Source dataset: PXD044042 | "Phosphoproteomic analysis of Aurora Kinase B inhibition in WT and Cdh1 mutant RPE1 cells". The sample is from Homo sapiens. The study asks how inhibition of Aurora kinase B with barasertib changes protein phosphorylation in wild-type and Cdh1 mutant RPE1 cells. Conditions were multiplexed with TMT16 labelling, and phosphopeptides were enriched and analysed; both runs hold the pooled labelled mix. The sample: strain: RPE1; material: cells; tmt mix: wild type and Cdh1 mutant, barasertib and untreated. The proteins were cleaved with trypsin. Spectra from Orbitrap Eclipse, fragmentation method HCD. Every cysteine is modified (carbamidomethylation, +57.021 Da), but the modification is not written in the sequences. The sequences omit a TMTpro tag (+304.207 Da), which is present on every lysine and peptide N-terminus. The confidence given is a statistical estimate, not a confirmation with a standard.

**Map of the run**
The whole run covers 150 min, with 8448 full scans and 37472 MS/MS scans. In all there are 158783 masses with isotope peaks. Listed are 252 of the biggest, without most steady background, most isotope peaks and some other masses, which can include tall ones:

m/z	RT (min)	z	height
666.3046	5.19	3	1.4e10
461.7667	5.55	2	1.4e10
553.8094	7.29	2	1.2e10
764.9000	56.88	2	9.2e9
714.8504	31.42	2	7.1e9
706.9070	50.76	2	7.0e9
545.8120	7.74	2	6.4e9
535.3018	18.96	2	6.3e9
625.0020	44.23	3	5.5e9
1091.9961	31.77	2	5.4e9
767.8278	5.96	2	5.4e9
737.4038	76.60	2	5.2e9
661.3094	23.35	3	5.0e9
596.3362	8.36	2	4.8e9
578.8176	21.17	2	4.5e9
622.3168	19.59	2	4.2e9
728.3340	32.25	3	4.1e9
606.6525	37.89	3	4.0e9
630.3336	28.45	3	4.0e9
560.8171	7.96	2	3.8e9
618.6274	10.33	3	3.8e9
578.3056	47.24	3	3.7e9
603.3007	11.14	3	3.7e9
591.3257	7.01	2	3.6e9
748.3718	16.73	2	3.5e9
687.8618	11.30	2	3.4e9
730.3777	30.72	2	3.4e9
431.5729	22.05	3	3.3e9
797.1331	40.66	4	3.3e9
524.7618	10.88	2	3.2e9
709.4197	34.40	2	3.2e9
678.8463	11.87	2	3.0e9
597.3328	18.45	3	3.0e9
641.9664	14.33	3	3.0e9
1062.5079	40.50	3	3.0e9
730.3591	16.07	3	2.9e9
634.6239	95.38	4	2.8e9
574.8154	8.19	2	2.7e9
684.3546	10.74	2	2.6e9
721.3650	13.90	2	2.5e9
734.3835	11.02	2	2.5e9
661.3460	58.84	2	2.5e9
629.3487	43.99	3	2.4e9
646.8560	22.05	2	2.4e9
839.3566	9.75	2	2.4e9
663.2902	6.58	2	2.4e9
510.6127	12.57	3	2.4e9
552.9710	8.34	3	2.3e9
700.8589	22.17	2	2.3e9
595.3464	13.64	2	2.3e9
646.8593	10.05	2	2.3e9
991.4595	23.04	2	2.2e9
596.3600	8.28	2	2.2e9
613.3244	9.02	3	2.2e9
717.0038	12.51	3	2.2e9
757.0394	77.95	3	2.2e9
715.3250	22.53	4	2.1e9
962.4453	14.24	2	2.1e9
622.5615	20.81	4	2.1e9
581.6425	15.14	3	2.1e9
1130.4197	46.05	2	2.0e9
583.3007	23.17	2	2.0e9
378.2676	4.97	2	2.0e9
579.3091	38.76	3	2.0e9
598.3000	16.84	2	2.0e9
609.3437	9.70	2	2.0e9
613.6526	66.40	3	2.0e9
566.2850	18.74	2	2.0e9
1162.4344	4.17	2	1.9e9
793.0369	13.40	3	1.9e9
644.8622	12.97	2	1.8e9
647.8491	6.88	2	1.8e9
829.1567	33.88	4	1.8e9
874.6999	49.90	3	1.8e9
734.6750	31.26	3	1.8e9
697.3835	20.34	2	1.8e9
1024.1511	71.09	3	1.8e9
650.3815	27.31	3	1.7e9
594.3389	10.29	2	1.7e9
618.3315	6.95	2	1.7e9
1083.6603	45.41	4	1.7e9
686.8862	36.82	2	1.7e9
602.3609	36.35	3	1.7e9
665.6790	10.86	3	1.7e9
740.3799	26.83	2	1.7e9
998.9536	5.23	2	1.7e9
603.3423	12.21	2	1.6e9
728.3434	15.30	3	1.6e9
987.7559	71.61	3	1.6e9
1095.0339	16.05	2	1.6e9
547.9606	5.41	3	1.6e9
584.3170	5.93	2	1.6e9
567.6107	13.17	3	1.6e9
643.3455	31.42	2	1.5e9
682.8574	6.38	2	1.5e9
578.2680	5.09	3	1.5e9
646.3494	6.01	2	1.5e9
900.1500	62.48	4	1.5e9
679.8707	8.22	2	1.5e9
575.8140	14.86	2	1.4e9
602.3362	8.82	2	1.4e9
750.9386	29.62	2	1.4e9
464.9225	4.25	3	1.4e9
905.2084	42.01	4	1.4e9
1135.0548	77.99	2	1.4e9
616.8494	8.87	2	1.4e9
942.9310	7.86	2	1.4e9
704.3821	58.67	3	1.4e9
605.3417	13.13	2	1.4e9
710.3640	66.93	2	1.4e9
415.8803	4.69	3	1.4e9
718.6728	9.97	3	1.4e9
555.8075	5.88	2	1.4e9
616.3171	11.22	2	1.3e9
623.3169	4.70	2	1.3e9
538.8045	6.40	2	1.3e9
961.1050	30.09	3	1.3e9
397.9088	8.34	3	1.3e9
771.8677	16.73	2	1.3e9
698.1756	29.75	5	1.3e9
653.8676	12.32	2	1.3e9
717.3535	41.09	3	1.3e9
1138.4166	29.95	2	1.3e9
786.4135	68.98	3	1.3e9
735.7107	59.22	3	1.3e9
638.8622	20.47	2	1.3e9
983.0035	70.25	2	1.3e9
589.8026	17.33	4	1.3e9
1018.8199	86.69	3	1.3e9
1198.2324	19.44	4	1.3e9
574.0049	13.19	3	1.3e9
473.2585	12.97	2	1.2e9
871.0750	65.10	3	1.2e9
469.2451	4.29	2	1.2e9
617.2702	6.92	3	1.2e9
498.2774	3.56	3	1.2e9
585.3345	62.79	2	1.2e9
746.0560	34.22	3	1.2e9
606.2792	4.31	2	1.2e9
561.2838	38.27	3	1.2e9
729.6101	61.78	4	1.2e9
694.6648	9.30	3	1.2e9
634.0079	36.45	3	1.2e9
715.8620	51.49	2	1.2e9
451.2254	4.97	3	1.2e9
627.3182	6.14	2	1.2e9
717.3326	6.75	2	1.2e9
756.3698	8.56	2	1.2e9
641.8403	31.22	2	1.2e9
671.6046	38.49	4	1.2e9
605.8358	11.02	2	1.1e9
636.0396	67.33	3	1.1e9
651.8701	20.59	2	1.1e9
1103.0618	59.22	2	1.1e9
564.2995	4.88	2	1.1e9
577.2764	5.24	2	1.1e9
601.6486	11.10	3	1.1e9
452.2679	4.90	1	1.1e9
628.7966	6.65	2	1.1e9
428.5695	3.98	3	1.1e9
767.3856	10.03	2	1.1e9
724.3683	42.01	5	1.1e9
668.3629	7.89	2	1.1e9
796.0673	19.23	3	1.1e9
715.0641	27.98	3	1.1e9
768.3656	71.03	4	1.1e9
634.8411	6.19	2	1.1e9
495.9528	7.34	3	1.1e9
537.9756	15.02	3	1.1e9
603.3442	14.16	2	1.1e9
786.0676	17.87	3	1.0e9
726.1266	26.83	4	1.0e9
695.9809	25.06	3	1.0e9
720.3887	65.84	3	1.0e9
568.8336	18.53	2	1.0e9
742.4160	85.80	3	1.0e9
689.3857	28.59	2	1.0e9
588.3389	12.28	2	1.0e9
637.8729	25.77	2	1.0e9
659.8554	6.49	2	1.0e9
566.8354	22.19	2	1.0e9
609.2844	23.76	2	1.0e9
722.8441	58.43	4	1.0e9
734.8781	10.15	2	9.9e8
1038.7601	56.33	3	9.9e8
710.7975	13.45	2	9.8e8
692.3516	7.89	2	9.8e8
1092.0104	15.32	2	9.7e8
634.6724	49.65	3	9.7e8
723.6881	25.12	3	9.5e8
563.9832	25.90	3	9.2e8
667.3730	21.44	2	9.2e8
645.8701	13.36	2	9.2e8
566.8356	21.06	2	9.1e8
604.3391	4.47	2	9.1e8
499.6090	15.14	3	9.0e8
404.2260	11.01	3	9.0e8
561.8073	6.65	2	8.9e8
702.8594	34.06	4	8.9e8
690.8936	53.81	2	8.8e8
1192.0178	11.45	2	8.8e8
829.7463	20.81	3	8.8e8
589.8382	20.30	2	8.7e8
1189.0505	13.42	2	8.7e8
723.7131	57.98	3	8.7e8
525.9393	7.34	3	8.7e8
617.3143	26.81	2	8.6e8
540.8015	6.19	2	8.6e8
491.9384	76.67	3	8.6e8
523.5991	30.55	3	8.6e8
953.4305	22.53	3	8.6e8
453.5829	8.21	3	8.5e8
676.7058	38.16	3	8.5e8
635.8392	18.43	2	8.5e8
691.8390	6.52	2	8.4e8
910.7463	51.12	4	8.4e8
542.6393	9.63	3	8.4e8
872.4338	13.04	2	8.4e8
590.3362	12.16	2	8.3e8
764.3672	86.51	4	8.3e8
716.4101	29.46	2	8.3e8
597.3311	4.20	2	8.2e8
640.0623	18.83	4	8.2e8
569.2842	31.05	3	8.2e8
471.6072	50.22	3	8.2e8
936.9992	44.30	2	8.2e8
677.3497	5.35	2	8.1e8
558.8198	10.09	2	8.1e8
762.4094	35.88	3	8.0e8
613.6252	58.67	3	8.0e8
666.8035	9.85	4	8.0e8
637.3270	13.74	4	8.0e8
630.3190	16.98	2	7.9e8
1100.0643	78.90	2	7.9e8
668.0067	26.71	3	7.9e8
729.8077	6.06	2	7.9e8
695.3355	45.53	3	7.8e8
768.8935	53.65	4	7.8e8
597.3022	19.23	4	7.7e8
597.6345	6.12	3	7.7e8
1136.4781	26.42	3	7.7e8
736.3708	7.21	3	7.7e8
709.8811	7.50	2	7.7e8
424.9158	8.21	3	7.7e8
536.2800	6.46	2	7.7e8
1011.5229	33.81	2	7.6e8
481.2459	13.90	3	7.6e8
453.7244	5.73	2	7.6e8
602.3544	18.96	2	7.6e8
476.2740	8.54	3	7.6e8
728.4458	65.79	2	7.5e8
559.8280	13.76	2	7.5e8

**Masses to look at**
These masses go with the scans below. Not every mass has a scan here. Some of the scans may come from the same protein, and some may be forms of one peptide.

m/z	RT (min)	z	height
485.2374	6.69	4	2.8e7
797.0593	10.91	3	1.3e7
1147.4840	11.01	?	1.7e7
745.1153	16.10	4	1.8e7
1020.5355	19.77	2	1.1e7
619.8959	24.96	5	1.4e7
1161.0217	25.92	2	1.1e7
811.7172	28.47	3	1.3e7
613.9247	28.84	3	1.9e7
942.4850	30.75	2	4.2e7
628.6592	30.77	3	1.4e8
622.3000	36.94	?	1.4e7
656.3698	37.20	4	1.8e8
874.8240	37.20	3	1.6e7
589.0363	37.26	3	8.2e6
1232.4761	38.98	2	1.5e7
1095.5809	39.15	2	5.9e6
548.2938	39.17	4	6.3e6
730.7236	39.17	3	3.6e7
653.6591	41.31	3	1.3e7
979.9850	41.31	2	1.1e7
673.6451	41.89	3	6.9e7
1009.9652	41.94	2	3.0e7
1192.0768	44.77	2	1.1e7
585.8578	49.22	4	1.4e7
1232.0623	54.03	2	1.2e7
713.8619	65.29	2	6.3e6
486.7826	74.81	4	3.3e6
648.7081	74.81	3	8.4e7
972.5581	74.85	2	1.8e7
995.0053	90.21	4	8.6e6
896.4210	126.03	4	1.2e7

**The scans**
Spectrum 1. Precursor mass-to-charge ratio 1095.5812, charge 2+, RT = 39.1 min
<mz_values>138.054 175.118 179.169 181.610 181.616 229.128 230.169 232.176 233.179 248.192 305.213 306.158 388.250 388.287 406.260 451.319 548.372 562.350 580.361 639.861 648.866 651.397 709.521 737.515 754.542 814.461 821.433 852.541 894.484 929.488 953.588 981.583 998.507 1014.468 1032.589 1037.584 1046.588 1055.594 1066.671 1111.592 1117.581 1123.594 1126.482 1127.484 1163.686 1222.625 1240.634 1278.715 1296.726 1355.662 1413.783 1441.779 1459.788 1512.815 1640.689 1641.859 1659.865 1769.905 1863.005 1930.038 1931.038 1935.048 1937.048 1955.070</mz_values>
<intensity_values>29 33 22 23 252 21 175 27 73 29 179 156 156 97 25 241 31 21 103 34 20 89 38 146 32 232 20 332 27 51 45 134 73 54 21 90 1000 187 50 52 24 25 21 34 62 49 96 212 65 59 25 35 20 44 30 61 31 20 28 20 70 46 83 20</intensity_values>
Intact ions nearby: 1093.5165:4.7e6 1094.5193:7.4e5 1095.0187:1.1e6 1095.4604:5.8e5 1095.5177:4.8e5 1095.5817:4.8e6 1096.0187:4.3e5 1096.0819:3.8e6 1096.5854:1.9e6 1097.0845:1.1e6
Peptide: KDELS(+79.97)DYAEK
Est. probability: 0.99
From: Transcriptional regulator ATRX (ATRX, P46100)
What each peak is: whole tag = 305.213, y_1 = 451.319, y_2-H2O = 562.350, y_2 = 580.361, b_6-H3PO4 2+ = 639.861, y_3 = 651.397, a_1 = 709.521, b_1 = 737.515, y_4 = 814.461, b_9-H3PO4 2+ = 821.433, b_2 = 852.541, y_5 = 929.488, a_3 = 953.588, b_3 = 981.583, y_6-H3PO4 = 998.507, parent-H3PO4 2+ = 1046.588, y_7-H3PO4 = 1111.592, b_5-H3PO4 = 1163.686, y_8-H3PO4 = 1240.634, b_6-H3PO4 = 1278.715, y_9-H3PO4 = 1355.662, b_7-H3PO4 = 1441.779, b_8-H3PO4 = 1512.815, b_9-H3PO4 = 1641.859

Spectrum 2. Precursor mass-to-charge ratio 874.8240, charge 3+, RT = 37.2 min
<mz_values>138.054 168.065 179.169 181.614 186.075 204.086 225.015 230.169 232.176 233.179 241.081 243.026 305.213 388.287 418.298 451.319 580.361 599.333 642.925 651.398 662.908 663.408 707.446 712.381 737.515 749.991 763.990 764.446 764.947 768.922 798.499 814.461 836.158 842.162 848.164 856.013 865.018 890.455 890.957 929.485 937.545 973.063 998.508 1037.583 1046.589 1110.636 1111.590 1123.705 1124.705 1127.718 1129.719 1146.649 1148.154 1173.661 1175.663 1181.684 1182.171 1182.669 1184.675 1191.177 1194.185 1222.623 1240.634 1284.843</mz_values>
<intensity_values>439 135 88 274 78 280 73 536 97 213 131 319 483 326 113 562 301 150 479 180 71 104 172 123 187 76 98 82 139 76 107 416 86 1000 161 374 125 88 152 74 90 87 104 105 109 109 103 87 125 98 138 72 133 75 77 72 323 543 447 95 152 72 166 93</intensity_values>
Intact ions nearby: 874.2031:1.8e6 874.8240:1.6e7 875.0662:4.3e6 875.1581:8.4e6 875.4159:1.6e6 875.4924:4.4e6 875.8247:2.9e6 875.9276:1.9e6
Against scan 1, this peptide measures about 432.30 Da heavier. Recurring here: that scan's b_1, y_1, y_2, y_3, y_4 and y_5. Shifted by that mass: scan 1's b_2 to 1284.843 (b_3 here).
Peptide: KKDELS(+79.97)DYAEK
Est. probability: 0.99
From: Transcriptional regulator ATRX (ATRX, P46100)
What each peak is: whole tag = 305.213, y_1 = 451.319, y_2 = 580.361, b_3 2+ = 642.925, y_3 = 651.398, b_4 2+ = 707.446, b_1 = 737.515, b_5 2+ = 763.990, b_6-H3PO4 2+ = 798.499, y_4 = 814.461, parent-H3PO4 3+ = 842.162, b_7-H3PO4 2+ = 856.013, y_5 = 929.485, b_8-H3PO4 2+ = 937.545, b_9-H3PO4 2+ = 973.063, y_6-H3PO4 = 998.508, b_10-H3PO4 2+ = 1037.583, y_7-H3PO4 = 1111.590, y_8-H3PO4 = 1240.634, b_3 = 1284.843

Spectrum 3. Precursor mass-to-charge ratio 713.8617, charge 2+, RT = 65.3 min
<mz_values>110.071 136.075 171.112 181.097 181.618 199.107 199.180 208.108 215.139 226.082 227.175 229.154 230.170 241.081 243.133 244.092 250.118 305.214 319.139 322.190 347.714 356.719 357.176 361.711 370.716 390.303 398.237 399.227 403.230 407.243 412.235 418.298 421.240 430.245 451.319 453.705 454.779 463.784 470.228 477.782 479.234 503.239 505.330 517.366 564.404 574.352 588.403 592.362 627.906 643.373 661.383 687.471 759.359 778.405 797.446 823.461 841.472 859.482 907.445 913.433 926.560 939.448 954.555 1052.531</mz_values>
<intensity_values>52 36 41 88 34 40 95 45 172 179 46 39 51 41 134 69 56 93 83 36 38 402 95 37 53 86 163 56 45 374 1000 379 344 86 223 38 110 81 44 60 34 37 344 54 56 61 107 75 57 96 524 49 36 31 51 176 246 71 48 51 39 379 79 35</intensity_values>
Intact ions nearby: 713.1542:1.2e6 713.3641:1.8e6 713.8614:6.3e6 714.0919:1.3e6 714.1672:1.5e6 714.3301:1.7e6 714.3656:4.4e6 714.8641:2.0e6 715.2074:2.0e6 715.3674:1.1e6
Peptide: no peptide assigned

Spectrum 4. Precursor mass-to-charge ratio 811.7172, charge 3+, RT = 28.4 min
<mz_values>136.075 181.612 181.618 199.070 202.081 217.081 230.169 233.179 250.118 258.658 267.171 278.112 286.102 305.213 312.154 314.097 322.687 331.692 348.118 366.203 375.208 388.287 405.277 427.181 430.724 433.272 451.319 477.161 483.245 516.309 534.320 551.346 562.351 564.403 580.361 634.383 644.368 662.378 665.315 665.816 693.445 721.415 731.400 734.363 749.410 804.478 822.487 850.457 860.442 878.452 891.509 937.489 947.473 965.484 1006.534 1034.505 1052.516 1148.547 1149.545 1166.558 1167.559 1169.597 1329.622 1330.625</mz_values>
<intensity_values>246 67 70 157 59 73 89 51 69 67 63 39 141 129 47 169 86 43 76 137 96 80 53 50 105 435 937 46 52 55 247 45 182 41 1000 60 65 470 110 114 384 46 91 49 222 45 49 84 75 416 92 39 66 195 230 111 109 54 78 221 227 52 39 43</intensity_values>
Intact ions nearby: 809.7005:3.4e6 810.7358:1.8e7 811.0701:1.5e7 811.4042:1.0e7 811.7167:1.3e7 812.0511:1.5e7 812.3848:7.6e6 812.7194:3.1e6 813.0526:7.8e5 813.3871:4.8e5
Peptide: QTQSESSNYDS(+79.97)ELEK
Est. probability: 0.99
From: Transcriptional regulator ATRX (ATRX, P46100)
What each peak is: Y immonium = 136.075, internal SE-H2O = 199.070, internal SN = 202.081, internal SE = 217.081, internal NY-CO = 250.118, internal NY = 278.112, whole tag = 305.213, a_1 = 405.277, b_1 = 433.272, y_1 = 451.319, b_2-H2O = 516.309, b_2 = 534.320, y_2-H2O = 562.351, y_2 = 580.361, a_3 = 634.383, b_3-H2O = 644.368, b_3 = 662.378, y_3 = 693.445, a_4 = 721.415, b_4-H2O = 731.400, b_4 = 749.410, y_4-H2O = 804.478, y_4 = 822.487, a_5 = 850.457, b_5-H2O = 860.442, b_5 = 878.452, y_5-H3PO4 = 891.509, a_6 = 937.489, b_6-H2O = 947.473, b_6 = 965.484, y_6-H3PO4 = 1006.534, b_7-H2O = 1034.505, b_7 = 1052.516, b_8-H2O = 1148.547, b_8 = 1166.558, b_8 M+1 = 1167.559, y_7-H3PO4 = 1169.597, b_9 = 1329.622, b_9 M+1 = 1330.625

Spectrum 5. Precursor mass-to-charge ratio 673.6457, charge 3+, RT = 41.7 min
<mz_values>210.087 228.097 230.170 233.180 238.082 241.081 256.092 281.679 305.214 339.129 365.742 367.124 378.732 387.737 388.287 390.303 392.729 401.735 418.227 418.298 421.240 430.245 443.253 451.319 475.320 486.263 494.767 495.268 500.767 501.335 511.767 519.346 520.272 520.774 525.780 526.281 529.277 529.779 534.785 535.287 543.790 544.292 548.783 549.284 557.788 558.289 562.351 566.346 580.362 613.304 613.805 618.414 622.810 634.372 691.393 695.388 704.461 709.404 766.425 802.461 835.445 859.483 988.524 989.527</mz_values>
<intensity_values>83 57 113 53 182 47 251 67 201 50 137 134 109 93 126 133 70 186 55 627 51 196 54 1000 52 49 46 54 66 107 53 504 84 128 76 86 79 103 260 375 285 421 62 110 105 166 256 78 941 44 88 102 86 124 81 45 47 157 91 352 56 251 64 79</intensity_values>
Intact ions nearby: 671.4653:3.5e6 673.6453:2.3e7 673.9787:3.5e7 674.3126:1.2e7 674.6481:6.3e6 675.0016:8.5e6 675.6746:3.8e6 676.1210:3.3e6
Peptide: LTVS(+79.97)DGES(+79.97)GEEK
Est. probability: 0.99
From: Transcriptional regulator ATRX (ATRX, P46100)
What each peak is: y_2-H2O 2+ = 281.679, whole tag = 305.214, a_1 = 390.303, y_5-H3PO4 2+ = 418.227, b_1 = 418.298, y_1 = 451.319, b_2-H2O = 501.335, b_2 = 519.346, y_2-H2O = 562.351, y_2 = 580.362, b_3 = 618.414, y_3-H2O = 691.393, y_3 = 709.404, y_4 = 766.425, b_5-H3PO4 = 802.461, y_5-H3PO4 = 835.445, b_6-H3PO4 = 859.483, b_7-H3PO4 = 988.524, b_7-H3PO4 M+1 = 989.527

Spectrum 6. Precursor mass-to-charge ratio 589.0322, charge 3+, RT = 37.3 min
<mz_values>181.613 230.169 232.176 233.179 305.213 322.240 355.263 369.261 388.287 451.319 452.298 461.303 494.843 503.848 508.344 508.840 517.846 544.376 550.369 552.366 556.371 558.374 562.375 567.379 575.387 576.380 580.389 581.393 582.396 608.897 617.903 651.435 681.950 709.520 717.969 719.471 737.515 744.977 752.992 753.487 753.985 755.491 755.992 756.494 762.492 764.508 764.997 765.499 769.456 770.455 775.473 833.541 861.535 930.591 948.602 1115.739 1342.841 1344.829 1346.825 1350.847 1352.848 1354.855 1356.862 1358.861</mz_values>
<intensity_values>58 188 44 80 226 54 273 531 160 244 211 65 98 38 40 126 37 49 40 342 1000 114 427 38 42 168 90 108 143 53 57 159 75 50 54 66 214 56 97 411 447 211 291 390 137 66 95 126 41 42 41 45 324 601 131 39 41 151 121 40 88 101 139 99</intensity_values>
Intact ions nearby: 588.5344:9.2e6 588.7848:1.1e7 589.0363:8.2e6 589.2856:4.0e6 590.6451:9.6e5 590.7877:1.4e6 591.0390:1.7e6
Peptide: KPS(+79.97)IVTK
Est. probability: 0.99
From: Transcriptional regulator ATRX (ATRX, P46100)
What each peak is: whole tag = 305.213, b_1 2+ = 369.261, y_1 = 451.319, b_3-H3PO4 2+ = 452.298, b_4-H3PO4 2+ = 508.840, y_2 = 552.366, parent-H3PO4 3+ = 556.371, b_5-H3PO4 2+ = 558.374, b_6-H3PO4 2+ = 608.897, y_3 = 651.435, a_1 = 709.520, b_1 = 737.515, y_5-H3PO4 = 833.541, y_6-H3PO4 = 930.591, b_5-H3PO4 = 1115.739

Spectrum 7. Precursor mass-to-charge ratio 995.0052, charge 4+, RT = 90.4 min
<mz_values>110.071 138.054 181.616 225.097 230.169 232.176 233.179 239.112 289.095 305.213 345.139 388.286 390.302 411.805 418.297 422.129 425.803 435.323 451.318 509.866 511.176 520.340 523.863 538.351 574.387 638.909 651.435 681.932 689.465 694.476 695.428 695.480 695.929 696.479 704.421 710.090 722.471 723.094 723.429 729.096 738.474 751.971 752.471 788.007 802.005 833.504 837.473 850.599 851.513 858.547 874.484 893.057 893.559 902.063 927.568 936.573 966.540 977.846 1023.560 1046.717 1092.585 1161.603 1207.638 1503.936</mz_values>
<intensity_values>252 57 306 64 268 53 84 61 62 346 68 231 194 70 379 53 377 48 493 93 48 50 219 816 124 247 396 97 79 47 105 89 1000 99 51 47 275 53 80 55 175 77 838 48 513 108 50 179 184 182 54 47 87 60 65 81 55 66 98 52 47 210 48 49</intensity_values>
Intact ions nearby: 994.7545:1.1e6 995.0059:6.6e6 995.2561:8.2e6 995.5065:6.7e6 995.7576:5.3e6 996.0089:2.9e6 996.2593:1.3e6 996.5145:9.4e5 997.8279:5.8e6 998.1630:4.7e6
Peptide: IKPVTENLVLSS(+79.97)HTGFCQSS(+79.97)GDEALSK
Est. probability: 0.30
Lower-ranked matches: IKPVTENLVLS(+79.97)SHTGFCQSS(+79.97)GDEALSK (0.20); IKPVTENLVLSSHTGFCQS(+79.97)S(+79.97)GDEALSK (0.15); IKPVTENLVLSS(+79.97)HTGFCQS(+79.97)SGDEALSK (0.10)
Too few site-determining ions to place the modification firmly.
From: Transcriptional regulator ATRX (ATRX, P46100), if the peptide is right
What each peak is, taking the likeliest candidate: H immonium = 110.071, internal HT = 239.112, internal CQ = 289.095, whole tag = 305.213, internal TEN = 345.139, a_1 = 390.302, b_1 = 418.297, b_2 2+ = 425.803, y_1 = 451.318, y_2-H2O = 520.340, b_4 2+ = 523.863, y_2 = 538.351, b_5 2+ = 574.387, b_6 2+ = 638.909, y_3 = 651.435, b_7 2+ = 695.929, y_4 = 722.471, b_8 2+ = 752.471, b_9 2+ = 802.005, y_5-H2O = 833.504, b_2 = 850.599, y_5 = 851.513, b_10 2+ = 858.547, b_11-H2O 2+ = 893.057, b_11-H2O 2+ M+1 = 893.559, b_11 2+ = 902.063, b_12-H3PO4 2+ = 936.573, y_6 = 966.540, y_7 = 1023.560, b_4 = 1046.717, y_8-H3PO4 = 1092.585, b_8 = 1503.936

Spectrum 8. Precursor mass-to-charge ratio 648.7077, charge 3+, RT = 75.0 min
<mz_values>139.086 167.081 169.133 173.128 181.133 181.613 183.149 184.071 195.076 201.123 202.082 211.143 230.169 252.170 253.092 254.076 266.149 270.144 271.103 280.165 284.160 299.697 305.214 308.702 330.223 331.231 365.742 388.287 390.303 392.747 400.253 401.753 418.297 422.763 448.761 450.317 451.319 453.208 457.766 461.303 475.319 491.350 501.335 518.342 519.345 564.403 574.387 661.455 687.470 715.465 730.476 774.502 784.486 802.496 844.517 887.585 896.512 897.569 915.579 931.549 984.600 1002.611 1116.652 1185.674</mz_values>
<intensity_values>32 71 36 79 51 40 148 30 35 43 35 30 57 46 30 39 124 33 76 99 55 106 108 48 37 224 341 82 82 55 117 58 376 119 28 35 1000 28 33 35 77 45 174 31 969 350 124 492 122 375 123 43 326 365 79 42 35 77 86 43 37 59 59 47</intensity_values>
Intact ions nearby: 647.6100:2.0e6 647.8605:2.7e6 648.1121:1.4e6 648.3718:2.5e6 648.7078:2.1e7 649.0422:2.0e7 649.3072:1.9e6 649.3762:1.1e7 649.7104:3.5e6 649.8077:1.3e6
Peptide: LTPVSLSNS(+79.97)PIK
Est. probability: 0.99
From: Transcriptional regulator ATRX (ATRX, P46100)
What each peak is: internal SL-CO = 173.128, internal PI-CO = 183.149, internal SN-H2O = 184.071, internal SL = 201.123, internal SN = 202.082, internal PI = 211.143, internal PVS-H2O = 266.149, internal PVS = 284.160, whole tag = 305.214, y_3 2+ = 331.231, y_4-H3PO4 2+ = 365.742, a_1 = 390.303, b_1 = 418.297, y_5-H3PO4 2+ = 422.763, y_1 = 451.319, a_2 = 491.350, b_2-H2O = 501.335, b_2 = 519.345, y_2 = 564.403, y_3 = 661.455, a_4 = 687.470, b_4 = 715.465, y_4-H3PO4 = 730.476, a_5 = 774.502, b_5-H2O = 784.486, b_5 = 802.496, y_5-H3PO4 = 844.517, a_6 = 887.585, b_6-H2O = 897.569, b_6 = 915.579, y_6-H3PO4 = 931.549, b_7-H2O = 984.600, b_7 = 1002.611, b_8 = 1116.652, b_9-H3PO4 = 1185.674

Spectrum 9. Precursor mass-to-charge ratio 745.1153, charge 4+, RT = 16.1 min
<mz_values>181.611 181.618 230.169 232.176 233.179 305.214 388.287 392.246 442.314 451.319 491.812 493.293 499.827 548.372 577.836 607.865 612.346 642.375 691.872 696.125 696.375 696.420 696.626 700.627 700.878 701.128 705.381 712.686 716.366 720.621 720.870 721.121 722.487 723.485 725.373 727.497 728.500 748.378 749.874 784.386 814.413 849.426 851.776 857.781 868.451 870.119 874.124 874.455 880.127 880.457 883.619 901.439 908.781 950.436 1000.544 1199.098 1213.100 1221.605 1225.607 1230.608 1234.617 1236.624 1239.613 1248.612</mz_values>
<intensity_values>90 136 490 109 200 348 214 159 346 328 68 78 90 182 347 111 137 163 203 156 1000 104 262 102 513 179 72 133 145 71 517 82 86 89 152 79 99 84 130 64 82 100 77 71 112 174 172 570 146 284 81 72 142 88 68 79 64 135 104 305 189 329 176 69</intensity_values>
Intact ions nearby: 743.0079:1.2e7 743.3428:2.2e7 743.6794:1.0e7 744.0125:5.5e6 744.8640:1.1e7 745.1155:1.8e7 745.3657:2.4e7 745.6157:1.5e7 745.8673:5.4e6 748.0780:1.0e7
Peptide: STGKGDS(+79.97)CDS(+79.97)SEDKK
Est. probability: 0.90
Lower-ranked matches: STGKGDS(+79.97)CDSS(+79.97)EDKK (0.10)
Too few site-determining ions to place the modification firmly.
From: Transcriptional regulator ATRX (ATRX, P46100)
What each peak is, taking the likeliest candidate: whole tag = 305.214, b_1 = 392.246, y_2 2+ = 442.314, y_1 = 451.319, b_4 2+ = 491.812, b_2 = 493.293, y_3 2+ = 499.827, b_6 2+ = 577.836, y_5 2+ = 607.865, b_7-H3PO4 2+ = 612.346, y_6-H3PO4 2+ = 642.375, parent-H3PO4 4+ = 720.621, b_9-H3PO4 2+ = 749.874, y_2 = 883.619

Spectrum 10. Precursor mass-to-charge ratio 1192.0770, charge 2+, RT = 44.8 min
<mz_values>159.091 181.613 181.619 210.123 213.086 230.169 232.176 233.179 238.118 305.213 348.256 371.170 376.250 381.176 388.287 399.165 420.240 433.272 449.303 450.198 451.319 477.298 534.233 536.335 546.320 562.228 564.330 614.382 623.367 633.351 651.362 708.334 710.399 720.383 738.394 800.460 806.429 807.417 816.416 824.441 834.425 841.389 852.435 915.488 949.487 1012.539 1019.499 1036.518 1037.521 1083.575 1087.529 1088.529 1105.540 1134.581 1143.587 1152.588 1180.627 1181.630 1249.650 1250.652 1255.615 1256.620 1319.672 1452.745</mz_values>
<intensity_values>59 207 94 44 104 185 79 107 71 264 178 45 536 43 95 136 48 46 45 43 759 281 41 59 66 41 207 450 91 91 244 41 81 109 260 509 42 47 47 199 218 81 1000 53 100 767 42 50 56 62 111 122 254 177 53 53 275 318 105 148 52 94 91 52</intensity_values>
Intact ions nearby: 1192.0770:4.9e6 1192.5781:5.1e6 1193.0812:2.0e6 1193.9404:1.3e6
Peptide: ATSSSNPSS(+79.97)PAPDWYK
Est. probability: 0.98
From: Transcriptional regulator ATRX (ATRX, P46100)
What each peak is: W immonium = 159.091, internal PD = 213.086, whole tag = 305.213, a_1 = 348.256, b_1 = 376.250, internal PAPD = 381.176, internal PDW = 399.165, a_2 = 449.303, y_1 = 451.319, b_2 = 477.298, a_3 = 536.335, b_3-H2O = 546.320, internal PDWY = 562.228, b_3 = 564.330, y_2 = 614.382, a_4 = 623.367, b_4-H2O = 633.351, b_4 = 651.362, a_5 = 710.399, b_5-H2O = 720.383, b_5 = 738.394, y_3 = 800.460, a_6 = 824.441, b_6-H2O = 834.425, b_6 = 852.435, y_4 = 915.488, b_7 = 949.487, y_5 = 1012.539, b_8-NH3 = 1019.499, b_8 = 1036.518, b_8 M+1 = 1037.521, y_6 = 1083.575, b_9-H3PO4 = 1105.540, y_7 = 1180.627, y_7 M+1 = 1181.630, y_8-H3PO4 = 1249.650, y_8-H3PO4 M+1 = 1250.652

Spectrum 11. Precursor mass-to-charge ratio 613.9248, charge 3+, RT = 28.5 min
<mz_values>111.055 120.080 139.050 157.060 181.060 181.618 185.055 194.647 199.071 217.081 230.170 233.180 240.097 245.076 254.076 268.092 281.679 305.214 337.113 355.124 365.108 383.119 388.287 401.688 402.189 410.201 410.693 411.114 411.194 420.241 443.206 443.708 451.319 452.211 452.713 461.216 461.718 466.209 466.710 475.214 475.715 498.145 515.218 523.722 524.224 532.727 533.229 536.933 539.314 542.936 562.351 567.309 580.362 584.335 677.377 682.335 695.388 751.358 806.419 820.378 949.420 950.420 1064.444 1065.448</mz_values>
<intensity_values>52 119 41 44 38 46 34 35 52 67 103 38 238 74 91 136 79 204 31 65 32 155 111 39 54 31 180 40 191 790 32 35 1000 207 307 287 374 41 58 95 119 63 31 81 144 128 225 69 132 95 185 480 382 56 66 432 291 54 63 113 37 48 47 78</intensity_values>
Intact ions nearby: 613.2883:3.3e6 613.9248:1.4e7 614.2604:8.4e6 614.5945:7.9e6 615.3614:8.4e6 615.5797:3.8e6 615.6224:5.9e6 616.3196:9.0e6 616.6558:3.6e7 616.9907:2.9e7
Peptide: DFDS(+79.97)S(+79.97)EDEK
Est. probability: 0.99
From: Transcriptional regulator ATRX (ATRX, P46100)
What each peak is: F immonium = 120.080, internal ED-CO = 217.081, internal ED = 245.076, y_2-H2O 2+ = 281.679, whole tag = 305.214, b_1 = 420.241, y_1 = 451.319, a_2 = 539.314, y_2-H2O = 562.351, b_2 = 567.309, y_2 = 580.362, y_3-H2O = 677.377, b_3 = 682.335, y_3 = 695.388, b_4-H3PO4 = 751.358, y_4-H2O = 806.419

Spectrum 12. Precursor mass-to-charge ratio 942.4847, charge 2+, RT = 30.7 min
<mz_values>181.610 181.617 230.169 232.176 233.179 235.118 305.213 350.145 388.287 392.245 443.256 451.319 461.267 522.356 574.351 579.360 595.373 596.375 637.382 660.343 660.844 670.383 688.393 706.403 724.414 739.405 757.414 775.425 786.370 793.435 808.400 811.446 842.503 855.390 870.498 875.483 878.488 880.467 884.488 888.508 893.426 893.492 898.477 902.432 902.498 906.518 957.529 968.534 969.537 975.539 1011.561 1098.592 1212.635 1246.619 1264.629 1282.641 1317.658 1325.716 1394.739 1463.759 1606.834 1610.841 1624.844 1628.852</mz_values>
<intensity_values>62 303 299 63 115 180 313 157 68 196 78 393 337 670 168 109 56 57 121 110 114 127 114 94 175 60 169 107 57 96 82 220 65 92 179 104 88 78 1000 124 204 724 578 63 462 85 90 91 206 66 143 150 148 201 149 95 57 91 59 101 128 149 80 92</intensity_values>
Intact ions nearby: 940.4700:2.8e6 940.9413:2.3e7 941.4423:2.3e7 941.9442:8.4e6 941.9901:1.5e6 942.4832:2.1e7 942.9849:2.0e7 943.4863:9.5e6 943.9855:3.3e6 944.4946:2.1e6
Peptide: SS(+79.97)LNSISSSDAK
Est. probability: 0.99
From: Dual specificity calcium/calmodulin-dependent 3',5'-cyclic nucleotide phosphodiesterase 1C (PDE1C, Q14123)
What each peak is: whole tag = 305.213, b_1 = 392.245, y_1 = 451.319, b_2-H3PO4 = 461.267, y_2 = 522.356, b_3-H3PO4 = 574.351, y_3 = 637.382, b_4-H3PO4 = 688.393, y_4-H2O = 706.403, y_4 = 724.414, b_5-H3PO4 = 775.425, b_4 = 786.370, y_5-H2O = 793.435, y_5 = 811.446, b_5-H2O = 855.390, y_6-H2O = 880.467, b_6-H3PO4 = 888.508, parent-H3PO4 2+ = 893.492, y_6 = 898.477, b_7-H3PO4 = 975.539, y_7 = 1011.561, y_8 = 1098.592, y_9 = 1212.635, b_10-H3PO4 = 1264.629, y_10 = 1325.716, y_11-H3PO4 = 1394.739

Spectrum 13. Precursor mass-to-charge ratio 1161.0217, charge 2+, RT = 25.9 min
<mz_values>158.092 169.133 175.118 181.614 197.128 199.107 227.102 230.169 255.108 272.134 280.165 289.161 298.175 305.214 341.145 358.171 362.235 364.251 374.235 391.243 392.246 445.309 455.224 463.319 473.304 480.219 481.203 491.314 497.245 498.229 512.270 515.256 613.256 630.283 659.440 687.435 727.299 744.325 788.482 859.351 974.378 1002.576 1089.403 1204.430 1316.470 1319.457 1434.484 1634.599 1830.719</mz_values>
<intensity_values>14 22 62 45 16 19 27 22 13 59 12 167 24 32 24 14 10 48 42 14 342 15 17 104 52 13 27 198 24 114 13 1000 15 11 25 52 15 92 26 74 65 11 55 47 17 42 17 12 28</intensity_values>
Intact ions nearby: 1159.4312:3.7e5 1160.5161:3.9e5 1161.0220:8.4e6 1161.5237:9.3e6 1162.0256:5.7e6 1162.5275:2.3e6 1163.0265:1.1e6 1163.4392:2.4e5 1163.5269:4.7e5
Peptide: SVPVTVDDDDDDNDPENR
Est. probability: 0.99
From: Transcriptional regulator ATRX (ATRX, P46100)
What each peak is: y_1-NH3 = 158.092, internal VP-CO = 169.133, y_1 = 175.118, internal VP = 197.128, internal PE-CO = 199.107, internal PE = 227.102, y_2-NH3 = 272.134, internal PVT-H2O = 280.165, y_2 = 289.161, internal PVT = 298.175, whole tag = 305.214, internal PEN = 341.145, a_1 = 364.251, b_1 = 392.246, a_2 = 463.319, b_2-H2O = 473.304, b_2 = 491.314, y_4-H2O = 497.245, y_4-NH3 = 498.229, internal PVTVD = 512.270, y_4 = 515.256, y_5-NH3 = 613.256, y_5 = 630.283, a_4 = 659.440, b_4 = 687.435, y_6-NH3 = 727.299, y_6 = 744.325, b_5 = 788.482, y_7 = 859.351, y_8 = 974.378, b_7 = 1002.576, y_9 = 1089.403, y_10 = 1204.430, y_11 = 1319.457, y_12 = 1434.484, y_14 = 1634.599, y_16 = 1830.719

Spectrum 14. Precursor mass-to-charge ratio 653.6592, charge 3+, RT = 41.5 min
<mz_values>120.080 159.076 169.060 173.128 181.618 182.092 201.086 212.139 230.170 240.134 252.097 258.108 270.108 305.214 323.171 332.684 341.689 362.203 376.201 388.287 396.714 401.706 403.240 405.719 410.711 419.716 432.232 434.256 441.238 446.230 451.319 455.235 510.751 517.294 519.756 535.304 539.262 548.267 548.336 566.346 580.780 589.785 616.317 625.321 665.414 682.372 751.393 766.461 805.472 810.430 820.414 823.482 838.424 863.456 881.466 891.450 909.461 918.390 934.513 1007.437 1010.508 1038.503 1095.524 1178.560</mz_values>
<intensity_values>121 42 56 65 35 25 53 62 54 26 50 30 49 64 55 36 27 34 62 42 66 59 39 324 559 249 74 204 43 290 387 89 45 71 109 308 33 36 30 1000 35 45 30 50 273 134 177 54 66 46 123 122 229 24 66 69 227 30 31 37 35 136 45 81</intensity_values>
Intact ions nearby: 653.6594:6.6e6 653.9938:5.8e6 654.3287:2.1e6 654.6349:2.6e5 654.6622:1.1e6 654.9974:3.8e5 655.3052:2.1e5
Peptide: ETFS(+79.97)SAEGTVDK
Est. probability: 0.95
Lower-ranked matches: ETFSS(+79.97)AEGTVDK (0.05)
Too few site-determining ions to place the modification firmly.
From: Transcriptional regulator ATRX (ATRX, P46100)
What each peak is, taking the likeliest candidate: F immonium = 120.080, internal SA = 159.076, internal AE = 201.086, internal AEG = 258.108, whole tag = 305.214, y_5-H2O 2+ = 403.240, b_1 = 434.256, y_1 = 451.319, b_2-H2O = 517.294, b_2 = 535.304, y_2-H2O = 548.336, y_2 = 566.346, y_3 = 665.414, b_3 = 682.372, b_4-H3PO4 = 751.393, y_4 = 766.461, y_5-H2O = 805.472, y_5 = 823.482, b_5-H3PO4 = 838.424, b_6-H3PO4 = 909.461, b_5-H2O = 918.390, y_6-H2O = 934.513, b_6 = 1007.437, b_7-H3PO4 = 1038.503, b_8-H3PO4 = 1095.524

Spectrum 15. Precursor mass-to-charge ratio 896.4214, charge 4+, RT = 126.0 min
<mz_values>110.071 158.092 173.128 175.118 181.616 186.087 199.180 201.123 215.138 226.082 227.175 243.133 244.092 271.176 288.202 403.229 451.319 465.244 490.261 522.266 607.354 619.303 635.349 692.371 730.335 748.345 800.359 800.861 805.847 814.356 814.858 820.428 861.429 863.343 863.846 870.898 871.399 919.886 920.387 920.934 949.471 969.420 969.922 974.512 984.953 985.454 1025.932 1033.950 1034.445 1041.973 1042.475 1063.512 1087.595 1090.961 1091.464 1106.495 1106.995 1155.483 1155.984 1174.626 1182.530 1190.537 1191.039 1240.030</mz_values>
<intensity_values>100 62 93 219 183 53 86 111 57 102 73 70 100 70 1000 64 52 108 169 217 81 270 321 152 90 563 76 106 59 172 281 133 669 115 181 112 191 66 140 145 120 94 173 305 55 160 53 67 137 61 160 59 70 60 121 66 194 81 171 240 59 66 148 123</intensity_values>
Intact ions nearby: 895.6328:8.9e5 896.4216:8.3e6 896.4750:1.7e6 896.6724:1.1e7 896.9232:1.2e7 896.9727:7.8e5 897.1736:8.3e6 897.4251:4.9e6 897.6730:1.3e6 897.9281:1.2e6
Peptide: CGLGQENS(+79.97)DNEHLVENEVSLLLEESDLR
Est. probability: 0.99
From: Transcriptional regulator ATRX (ATRX, P46100)
What each peak is: H immonium = 110.071, y_1-NH3 = 158.092, internal SL-CO = 173.128, y_1 = 175.118, internal GQ = 186.087, internal LL-CO = 199.180, internal SL = 201.123, internal LE-CO = 215.138, internal EN-H2O = 226.082, internal LL = 227.175, internal LE = 243.133, internal EN = 244.092, y_2-NH3 = 271.176, y_2 = 288.202, y_3 = 403.229, b_1 = 465.244, y_4 = 490.261, b_2 = 522.266, a_3 = 607.354, y_5 = 619.303, b_3 = 635.349, b_4 = 692.371, y_6-H2O = 730.335, y_6 = 748.345, b_12-H3PO4 2+ = 814.356, b_12-H3PO4 2+ M+1 = 814.858, b_5 = 820.428, y_7 = 861.429, b_12 2+ = 863.343, b_12 2+ M+1 = 863.846, b_13-H3PO4 2+ = 870.898, b_13-H3PO4 2+ M+1 = 871.399, b_13 2+ = 919.886, b_13 2+ M+1 = 920.387, b_6 = 949.471, b_14 2+ = 969.420, b_14 2+ M+1 = 969.922, y_8 = 974.512, b_15-H3PO4 2+ = 984.953, b_15 2+ = 1033.950, b_15 2+ M+1 = 1034.445, b_16-H3PO4 2+ = 1041.973, b_7 = 1063.512, y_9 = 1087.595, b_16 2+ = 1090.961, b_16 2+ M+1 = 1091.464, b_17-H3PO4 2+ = 1106.495, b_17 2+ = 1155.483, b_17 2+ M+1 = 1155.984, y_10 = 1174.626, b_19-NH3 2+ = 1240.030

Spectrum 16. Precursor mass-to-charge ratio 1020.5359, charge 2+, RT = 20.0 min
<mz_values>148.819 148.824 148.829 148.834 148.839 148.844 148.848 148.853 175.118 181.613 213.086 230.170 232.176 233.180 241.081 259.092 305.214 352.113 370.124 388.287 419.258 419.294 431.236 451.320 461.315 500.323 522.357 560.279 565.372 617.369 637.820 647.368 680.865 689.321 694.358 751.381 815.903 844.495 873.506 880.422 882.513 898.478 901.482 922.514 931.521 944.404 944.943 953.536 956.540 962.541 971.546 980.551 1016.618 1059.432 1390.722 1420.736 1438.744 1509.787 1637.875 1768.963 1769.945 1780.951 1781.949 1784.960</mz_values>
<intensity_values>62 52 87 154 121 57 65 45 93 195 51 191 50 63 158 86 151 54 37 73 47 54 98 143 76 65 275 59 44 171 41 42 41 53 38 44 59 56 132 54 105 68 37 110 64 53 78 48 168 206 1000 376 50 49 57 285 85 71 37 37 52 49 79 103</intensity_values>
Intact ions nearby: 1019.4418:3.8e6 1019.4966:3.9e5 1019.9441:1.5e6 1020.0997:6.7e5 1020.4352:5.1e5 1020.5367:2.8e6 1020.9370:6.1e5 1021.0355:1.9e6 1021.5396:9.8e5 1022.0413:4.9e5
Compared with scan 12, the neutral mass is about 156.10 Da heavier. Recurring here: that scan's y_1, y_2 and y_6.
Peptide: RSS(+79.97)LNSISSSDAK
Est. probability: 0.60
Lower-ranked matches: RS(+79.97)SLNSISSSDAK (0.30); RSSLNS(+79.97)ISSSDAK (0.05)
Too few site-determining ions to place the modification firmly.
From: Dual specificity calcium/calmodulin-dependent 3',5'-cyclic nucleotide phosphodiesterase 1C (PDE1C, Q14123)
What each peak is, taking the likeliest candidate: whole tag = 305.214, y_1 = 451.320, b_1 = 461.315, y_2 = 522.357, b_3-H3PO4 = 617.369, b_5-H3PO4 = 844.495, y_6 = 898.478, b_6-H3PO4 = 931.521, parent-H3PO4 2+ = 971.546, b_11-H3PO4 = 1420.736

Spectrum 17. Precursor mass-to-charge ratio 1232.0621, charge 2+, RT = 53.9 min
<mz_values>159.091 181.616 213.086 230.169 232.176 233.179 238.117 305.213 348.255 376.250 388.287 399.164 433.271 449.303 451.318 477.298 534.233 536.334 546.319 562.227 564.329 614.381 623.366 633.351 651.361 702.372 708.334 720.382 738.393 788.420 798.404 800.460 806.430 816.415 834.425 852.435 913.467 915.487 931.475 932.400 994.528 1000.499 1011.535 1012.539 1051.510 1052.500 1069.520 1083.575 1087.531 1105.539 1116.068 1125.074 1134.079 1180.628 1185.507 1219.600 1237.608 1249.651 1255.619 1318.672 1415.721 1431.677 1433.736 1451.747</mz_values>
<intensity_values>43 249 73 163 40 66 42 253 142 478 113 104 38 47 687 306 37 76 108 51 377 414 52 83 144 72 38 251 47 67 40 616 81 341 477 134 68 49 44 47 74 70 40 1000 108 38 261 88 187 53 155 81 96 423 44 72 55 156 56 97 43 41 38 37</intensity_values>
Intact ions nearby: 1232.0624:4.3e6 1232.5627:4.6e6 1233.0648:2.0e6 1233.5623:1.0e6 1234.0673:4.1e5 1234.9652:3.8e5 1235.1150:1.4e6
Compared with scan 10, this peptide measures about 79.97 Da heavier. Shared peaks include scan 10's b_6, y_1, y_2, y_3, y_4, y_5, y_6 and y_7.
Peptide: ATSSSNPS(+79.97)S(+79.97)PAPDWYK
Est. probability: 0.50
Lower-ranked matches: ATSSS(+79.97)NPSS(+79.97)PAPDWYK (0.45)
Too few site-determining ions to place the modification firmly.
From: Transcriptional regulator ATRX (ATRX, P46100)
What each peak is, taking the likeliest candidate: W immonium = 159.091, internal PD = 213.086, whole tag = 305.213, a_1 = 348.255, b_1 = 376.250, internal PDW = 399.164, a_2 = 449.303, y_1 = 451.318, b_2 = 477.298, a_3 = 536.334, b_3-H2O = 546.319, internal PDWY = 562.227, b_3 = 564.329, y_2 = 614.381, a_4 = 623.366, b_4-H2O = 633.351, b_4 = 651.361, b_5-H2O = 720.382, b_5 = 738.393, y_3 = 800.460, b_6-H2O = 834.425, b_6 = 852.435, y_4 = 915.487, b_7-H2O = 931.475, y_5-H2O = 994.528, y_5 = 1012.539, y_6 = 1083.575, y_7 = 1180.628, b_9-H3PO4 = 1185.507, y_8-H3PO4 = 1249.651

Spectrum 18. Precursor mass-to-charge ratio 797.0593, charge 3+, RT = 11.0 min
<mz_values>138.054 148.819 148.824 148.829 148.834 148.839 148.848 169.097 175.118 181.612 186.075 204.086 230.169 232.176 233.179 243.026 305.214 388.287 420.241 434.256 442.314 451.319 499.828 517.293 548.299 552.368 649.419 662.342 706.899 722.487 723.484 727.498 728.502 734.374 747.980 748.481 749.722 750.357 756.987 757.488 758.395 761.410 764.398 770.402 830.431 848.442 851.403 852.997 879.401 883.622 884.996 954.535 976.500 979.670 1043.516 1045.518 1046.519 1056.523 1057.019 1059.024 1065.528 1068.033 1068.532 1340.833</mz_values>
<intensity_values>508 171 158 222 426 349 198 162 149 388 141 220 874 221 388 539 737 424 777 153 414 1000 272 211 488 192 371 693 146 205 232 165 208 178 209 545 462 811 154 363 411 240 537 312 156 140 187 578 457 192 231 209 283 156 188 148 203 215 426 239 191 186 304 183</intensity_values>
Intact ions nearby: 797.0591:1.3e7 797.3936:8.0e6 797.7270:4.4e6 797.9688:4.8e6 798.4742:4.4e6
Peptide: DQSDETS(+79.97)EDDKK
Est. probability: 0.80
Lower-ranked matches: DQSDET(+79.97)SEDDKK (0.15)
Too few site-determining ions to place the modification firmly.
From: Transcriptional regulator ATRX (ATRX, P46100)
What each peak is, taking the likeliest candidate: whole tag = 305.214, b_1 = 420.241, y_2 2+ = 442.314, y_1 = 451.319, y_3 2+ = 499.828, b_2 = 548.299, y_7-H3PO4 2+ = 706.899, b_4 = 750.357, parent-H3PO4 3+ = 764.398, a_5 = 851.403, b_5 = 879.401, y_2 = 883.622

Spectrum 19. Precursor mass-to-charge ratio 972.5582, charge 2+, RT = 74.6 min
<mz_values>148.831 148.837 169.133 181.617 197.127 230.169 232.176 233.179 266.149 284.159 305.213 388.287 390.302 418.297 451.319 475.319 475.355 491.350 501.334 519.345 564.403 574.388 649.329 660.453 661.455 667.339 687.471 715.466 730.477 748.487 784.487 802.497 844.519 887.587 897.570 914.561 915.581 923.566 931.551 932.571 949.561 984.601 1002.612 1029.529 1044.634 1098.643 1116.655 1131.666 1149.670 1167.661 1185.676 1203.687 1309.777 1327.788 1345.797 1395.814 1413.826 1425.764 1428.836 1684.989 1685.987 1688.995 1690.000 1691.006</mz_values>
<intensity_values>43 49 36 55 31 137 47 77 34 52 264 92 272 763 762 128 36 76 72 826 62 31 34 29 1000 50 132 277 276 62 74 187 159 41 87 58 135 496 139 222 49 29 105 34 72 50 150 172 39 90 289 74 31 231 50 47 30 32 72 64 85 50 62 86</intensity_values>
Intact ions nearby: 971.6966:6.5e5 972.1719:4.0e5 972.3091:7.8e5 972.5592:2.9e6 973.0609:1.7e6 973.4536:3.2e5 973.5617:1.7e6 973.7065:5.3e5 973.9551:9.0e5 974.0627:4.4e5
The same neutral mass as scan 8, in a different charge state and at about the same time. Shared peaks include scan 8's b_4, b_5, b_6, b_7, b_8, y_1, y_2 and y_3.
Peptide: LTPVSLSNS(+79.97)PIK
Est. probability: 0.99
From: Transcriptional regulator ATRX (ATRX, P46100)
What each peak is: internal PV-CO = 169.133, internal PV = 197.127, internal PVS-H2O = 266.149, internal PVS = 284.159, whole tag = 305.213, a_1 = 390.302, b_1 = 418.297, y_1 = 451.319, a_2 = 491.350, b_2-H2O = 501.334, b_2 = 519.345, y_2 = 564.403, y_3 = 661.455, a_4 = 687.471, b_4 = 715.466, y_4-H3PO4 = 730.477, b_5-H2O = 784.487, b_5 = 802.497, y_5-H3PO4 = 844.519, a_6 = 887.587, b_6-H2O = 897.570, b_6 = 915.581, parent-H3PO4 2+ = 923.566, y_6-H3PO4 = 931.551, b_7-H2O = 984.601, b_7 = 1002.612, y_6 = 1029.529, y_7-H3PO4 = 1044.634, b_8-H2O = 1098.643, b_8 = 1116.655, y_8-H3PO4 = 1131.666, b_9-H3PO4 = 1185.676, y_10-H3PO4 = 1327.788, b_11-H3PO4 = 1395.814, y_10 = 1425.764, y_11-H3PO4 = 1428.836

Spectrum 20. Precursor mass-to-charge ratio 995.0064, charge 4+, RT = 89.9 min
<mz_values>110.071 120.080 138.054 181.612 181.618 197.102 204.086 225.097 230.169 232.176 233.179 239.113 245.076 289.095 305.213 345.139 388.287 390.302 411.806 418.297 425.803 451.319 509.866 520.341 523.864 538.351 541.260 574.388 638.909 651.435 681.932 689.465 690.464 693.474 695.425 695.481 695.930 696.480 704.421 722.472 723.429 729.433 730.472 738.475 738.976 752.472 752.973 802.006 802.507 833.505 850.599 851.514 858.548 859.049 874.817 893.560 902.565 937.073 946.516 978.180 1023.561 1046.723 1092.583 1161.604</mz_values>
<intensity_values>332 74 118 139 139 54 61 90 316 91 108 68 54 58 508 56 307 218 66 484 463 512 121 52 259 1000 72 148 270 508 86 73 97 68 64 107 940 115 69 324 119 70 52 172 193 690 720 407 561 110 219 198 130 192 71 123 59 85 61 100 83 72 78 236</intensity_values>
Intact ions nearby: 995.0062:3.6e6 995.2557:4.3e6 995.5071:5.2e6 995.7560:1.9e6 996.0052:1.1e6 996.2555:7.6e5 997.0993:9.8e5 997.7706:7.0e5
Peptide: IKPVTENLVLSSHTGFCQS(+79.97)S(+79.97)GDEALSK
Est. probability: 0.25
Lower-ranked matches: IKPVTENLVLSS(+79.97)HTGFCQSS(+79.97)GDEALSK (0.20); IKPVTENLVLSSHT(+79.97)GFCQSS(+79.97)GDEALSK (0.15); IKPVTENLVLS(+79.97)SHTGFCQSS(+79.97)GDEALSK (0.10)
Too few site-determining ions to place the modification firmly.
From: Transcriptional regulator ATRX (ATRX, P46100), if the peptide is right
What each peak is, taking the likeliest candidate: H immonium = 110.071, F immonium = 120.080, internal SH-CO = 197.102, internal SH = 225.097, internal HT = 239.113, internal DE = 245.076, internal CQ = 289.095, whole tag = 305.213, internal TEN = 345.139, a_1 = 390.302, b_1 = 418.297, b_2 2+ = 425.803, y_1 = 451.319, y_2-H2O = 520.341, b_4 2+ = 523.864, y_2 = 538.351, internal PVTEN = 541.260, b_5 2+ = 574.388, b_6 2+ = 638.909, y_3 = 651.435, b_7 2+ = 695.930, y_4 = 722.472, internal KPVT = 730.472, b_8 2+ = 752.472, b_8 2+ M+1 = 752.973, b_9 2+ = 802.006, b_9 2+ M+1 = 802.507, y_5-H2O = 833.505, b_2 = 850.599, y_5 = 851.514, b_10 2+ = 858.548, b_10 2+ M+1 = 859.049, b_12-NH3 2+ = 937.073, y_7 = 1023.561, b_4 = 1046.723, y_8-H3PO4 = 1092.583

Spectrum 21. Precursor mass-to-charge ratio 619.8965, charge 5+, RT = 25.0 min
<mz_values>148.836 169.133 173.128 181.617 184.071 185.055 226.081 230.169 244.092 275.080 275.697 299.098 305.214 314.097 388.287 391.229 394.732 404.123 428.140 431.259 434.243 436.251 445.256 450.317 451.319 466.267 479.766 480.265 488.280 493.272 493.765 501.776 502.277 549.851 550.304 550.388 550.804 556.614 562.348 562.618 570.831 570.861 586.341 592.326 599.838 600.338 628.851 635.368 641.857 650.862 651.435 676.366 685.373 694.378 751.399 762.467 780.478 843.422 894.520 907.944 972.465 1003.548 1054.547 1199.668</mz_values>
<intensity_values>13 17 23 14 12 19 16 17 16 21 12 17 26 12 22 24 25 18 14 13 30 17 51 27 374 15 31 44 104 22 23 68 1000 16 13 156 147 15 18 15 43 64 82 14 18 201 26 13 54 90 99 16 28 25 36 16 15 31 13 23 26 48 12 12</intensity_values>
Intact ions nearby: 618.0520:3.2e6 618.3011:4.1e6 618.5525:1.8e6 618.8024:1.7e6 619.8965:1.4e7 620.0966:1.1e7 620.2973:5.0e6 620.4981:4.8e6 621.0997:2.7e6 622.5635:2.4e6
Peptide: RPTETNPVTSNS(+79.97)DEECNETVK
Est. probability: 0.75
Lower-ranked matches: RPTETNPVTS(+79.97)NSDEECNETVK (0.15); RPTETNPVT(+79.97)SNSDEECNETVK (0.10)
Too few site-determining ions to place the modification firmly.
From: Transcriptional regulator ATRX (ATRX, P46100)
What each peak is, taking the likeliest candidate: internal NE-H2O = 226.081, internal NE = 244.092, internal CN = 275.080, y_2 2+ = 275.697, whole tag = 305.214, b_4 2+ = 394.732, internal ECN = 404.123, b_5-H2O 2+ = 436.251, b_5 2+ = 445.256, y_1 = 451.319, b_6-H2O 2+ = 493.272, b_6-NH3 2+ = 493.765, b_6 2+ = 502.277, y_2 = 550.388, b_7 2+ = 550.804, b_8 2+ = 600.338, b_9-H2O 2+ = 641.857, b_9 2+ = 650.862, y_3 = 651.435, b_10-H2O 2+ = 685.373, b_10 2+ = 694.378, b_11 2+ = 751.399, y_4-H2O = 762.467, y_4 = 780.478, b_13-H3PO4 2+ = 843.422, y_5 = 894.520, b_14-H3PO4 2+ = 907.944, b_15-H3PO4 2+ = 972.465, b_6 = 1003.548, y_6 = 1054.547, b_8 = 1199.668

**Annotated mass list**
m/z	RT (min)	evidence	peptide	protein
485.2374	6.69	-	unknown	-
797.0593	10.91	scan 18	DQSDETS(+79.97)EDDKK (site uncertain)	ATRX
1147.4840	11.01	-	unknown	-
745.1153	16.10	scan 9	STGKGDS(+79.97)CDS(+79.97)SEDKK (site uncertain)	ATRX
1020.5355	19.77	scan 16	RSS(+79.97)LNSISSSDAK (site uncertain)	PDE1C
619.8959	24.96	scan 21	RPTETNPVTSNS(+79.97)DEECNETVK (site uncertain)	ATRX
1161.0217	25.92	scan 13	SVPVTVDDDDDDNDPENR	ATRX
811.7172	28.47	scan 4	QTQSESSNYDS(+79.97)ELEK	ATRX
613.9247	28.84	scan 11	DFDS(+79.97)S(+79.97)EDEK	ATRX
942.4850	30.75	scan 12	SS(+79.97)LNSISSSDAK	PDE1C
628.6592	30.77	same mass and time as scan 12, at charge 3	SS(+79.97)LNSISSSDAK	PDE1C
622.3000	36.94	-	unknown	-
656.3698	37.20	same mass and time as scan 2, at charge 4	KKDELS(+79.97)DYAEK	ATRX
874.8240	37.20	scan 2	KKDELS(+79.97)DYAEK	ATRX
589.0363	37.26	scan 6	KPS(+79.97)IVTK	ATRX
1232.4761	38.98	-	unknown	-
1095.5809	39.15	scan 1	KDELS(+79.97)DYAEK	ATRX
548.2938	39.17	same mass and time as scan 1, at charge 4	KDELS(+79.97)DYAEK	ATRX
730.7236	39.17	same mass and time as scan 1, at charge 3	KDELS(+79.97)DYAEK	ATRX
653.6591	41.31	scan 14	ETFS(+79.97)SAEGTVDK (site uncertain)	ATRX
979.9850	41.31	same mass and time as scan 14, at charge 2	ETFS(+79.97)SAEGTVDK (site uncertain)	ATRX
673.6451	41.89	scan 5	LTVS(+79.97)DGES(+79.97)GEEK	ATRX
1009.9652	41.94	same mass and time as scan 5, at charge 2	LTVS(+79.97)DGES(+79.97)GEEK	ATRX
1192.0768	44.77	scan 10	ATSSSNPSS(+79.97)PAPDWYK	ATRX
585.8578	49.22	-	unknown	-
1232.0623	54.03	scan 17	ATSSSNPS(+79.97)S(+79.97)PAPDWYK (site uncertain)	ATRX
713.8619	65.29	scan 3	unknown	-
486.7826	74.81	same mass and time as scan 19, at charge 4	LTPVSLSNS(+79.97)PIK	ATRX
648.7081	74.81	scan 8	LTPVSLSNS(+79.97)PIK	ATRX
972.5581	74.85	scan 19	LTPVSLSNS(+79.97)PIK	ATRX
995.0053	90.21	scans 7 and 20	IKPVTENLVLSS(+79.97)HTGFCQSS(+79.97)GDEALSK (only a guess)	ATRX, if the peptide is right
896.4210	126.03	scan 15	CGLGQENS(+79.97)DNEHLVENEVSLLLEESDLR	ATRX

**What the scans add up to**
- Scans 1, 2, 4, 5, 6, 8, 9, 10, 11, 13, 14, 15, 17, 18, 19 and 21: 14 peptides of Transcriptional regulator ATRX (ATRX, P46100). These scans cover residues 82-88, 590-601, 627-654, 666-686, 809-823, 846-854, 886-897, 972-983, 1056-1081, 1253-1270, 1345-1356 and 1988-2003 of its 2492 residues. Scans 7 and 20 may belong here too.
- Scans 12 and 16: 2 peptides of Dual specificity calcium/calmodulin-dependent 3',5'-cyclic nucleotide phosphodiesterase 1C (PDE1C, Q14123). These scans cover residues 467-479 of its 709 residues.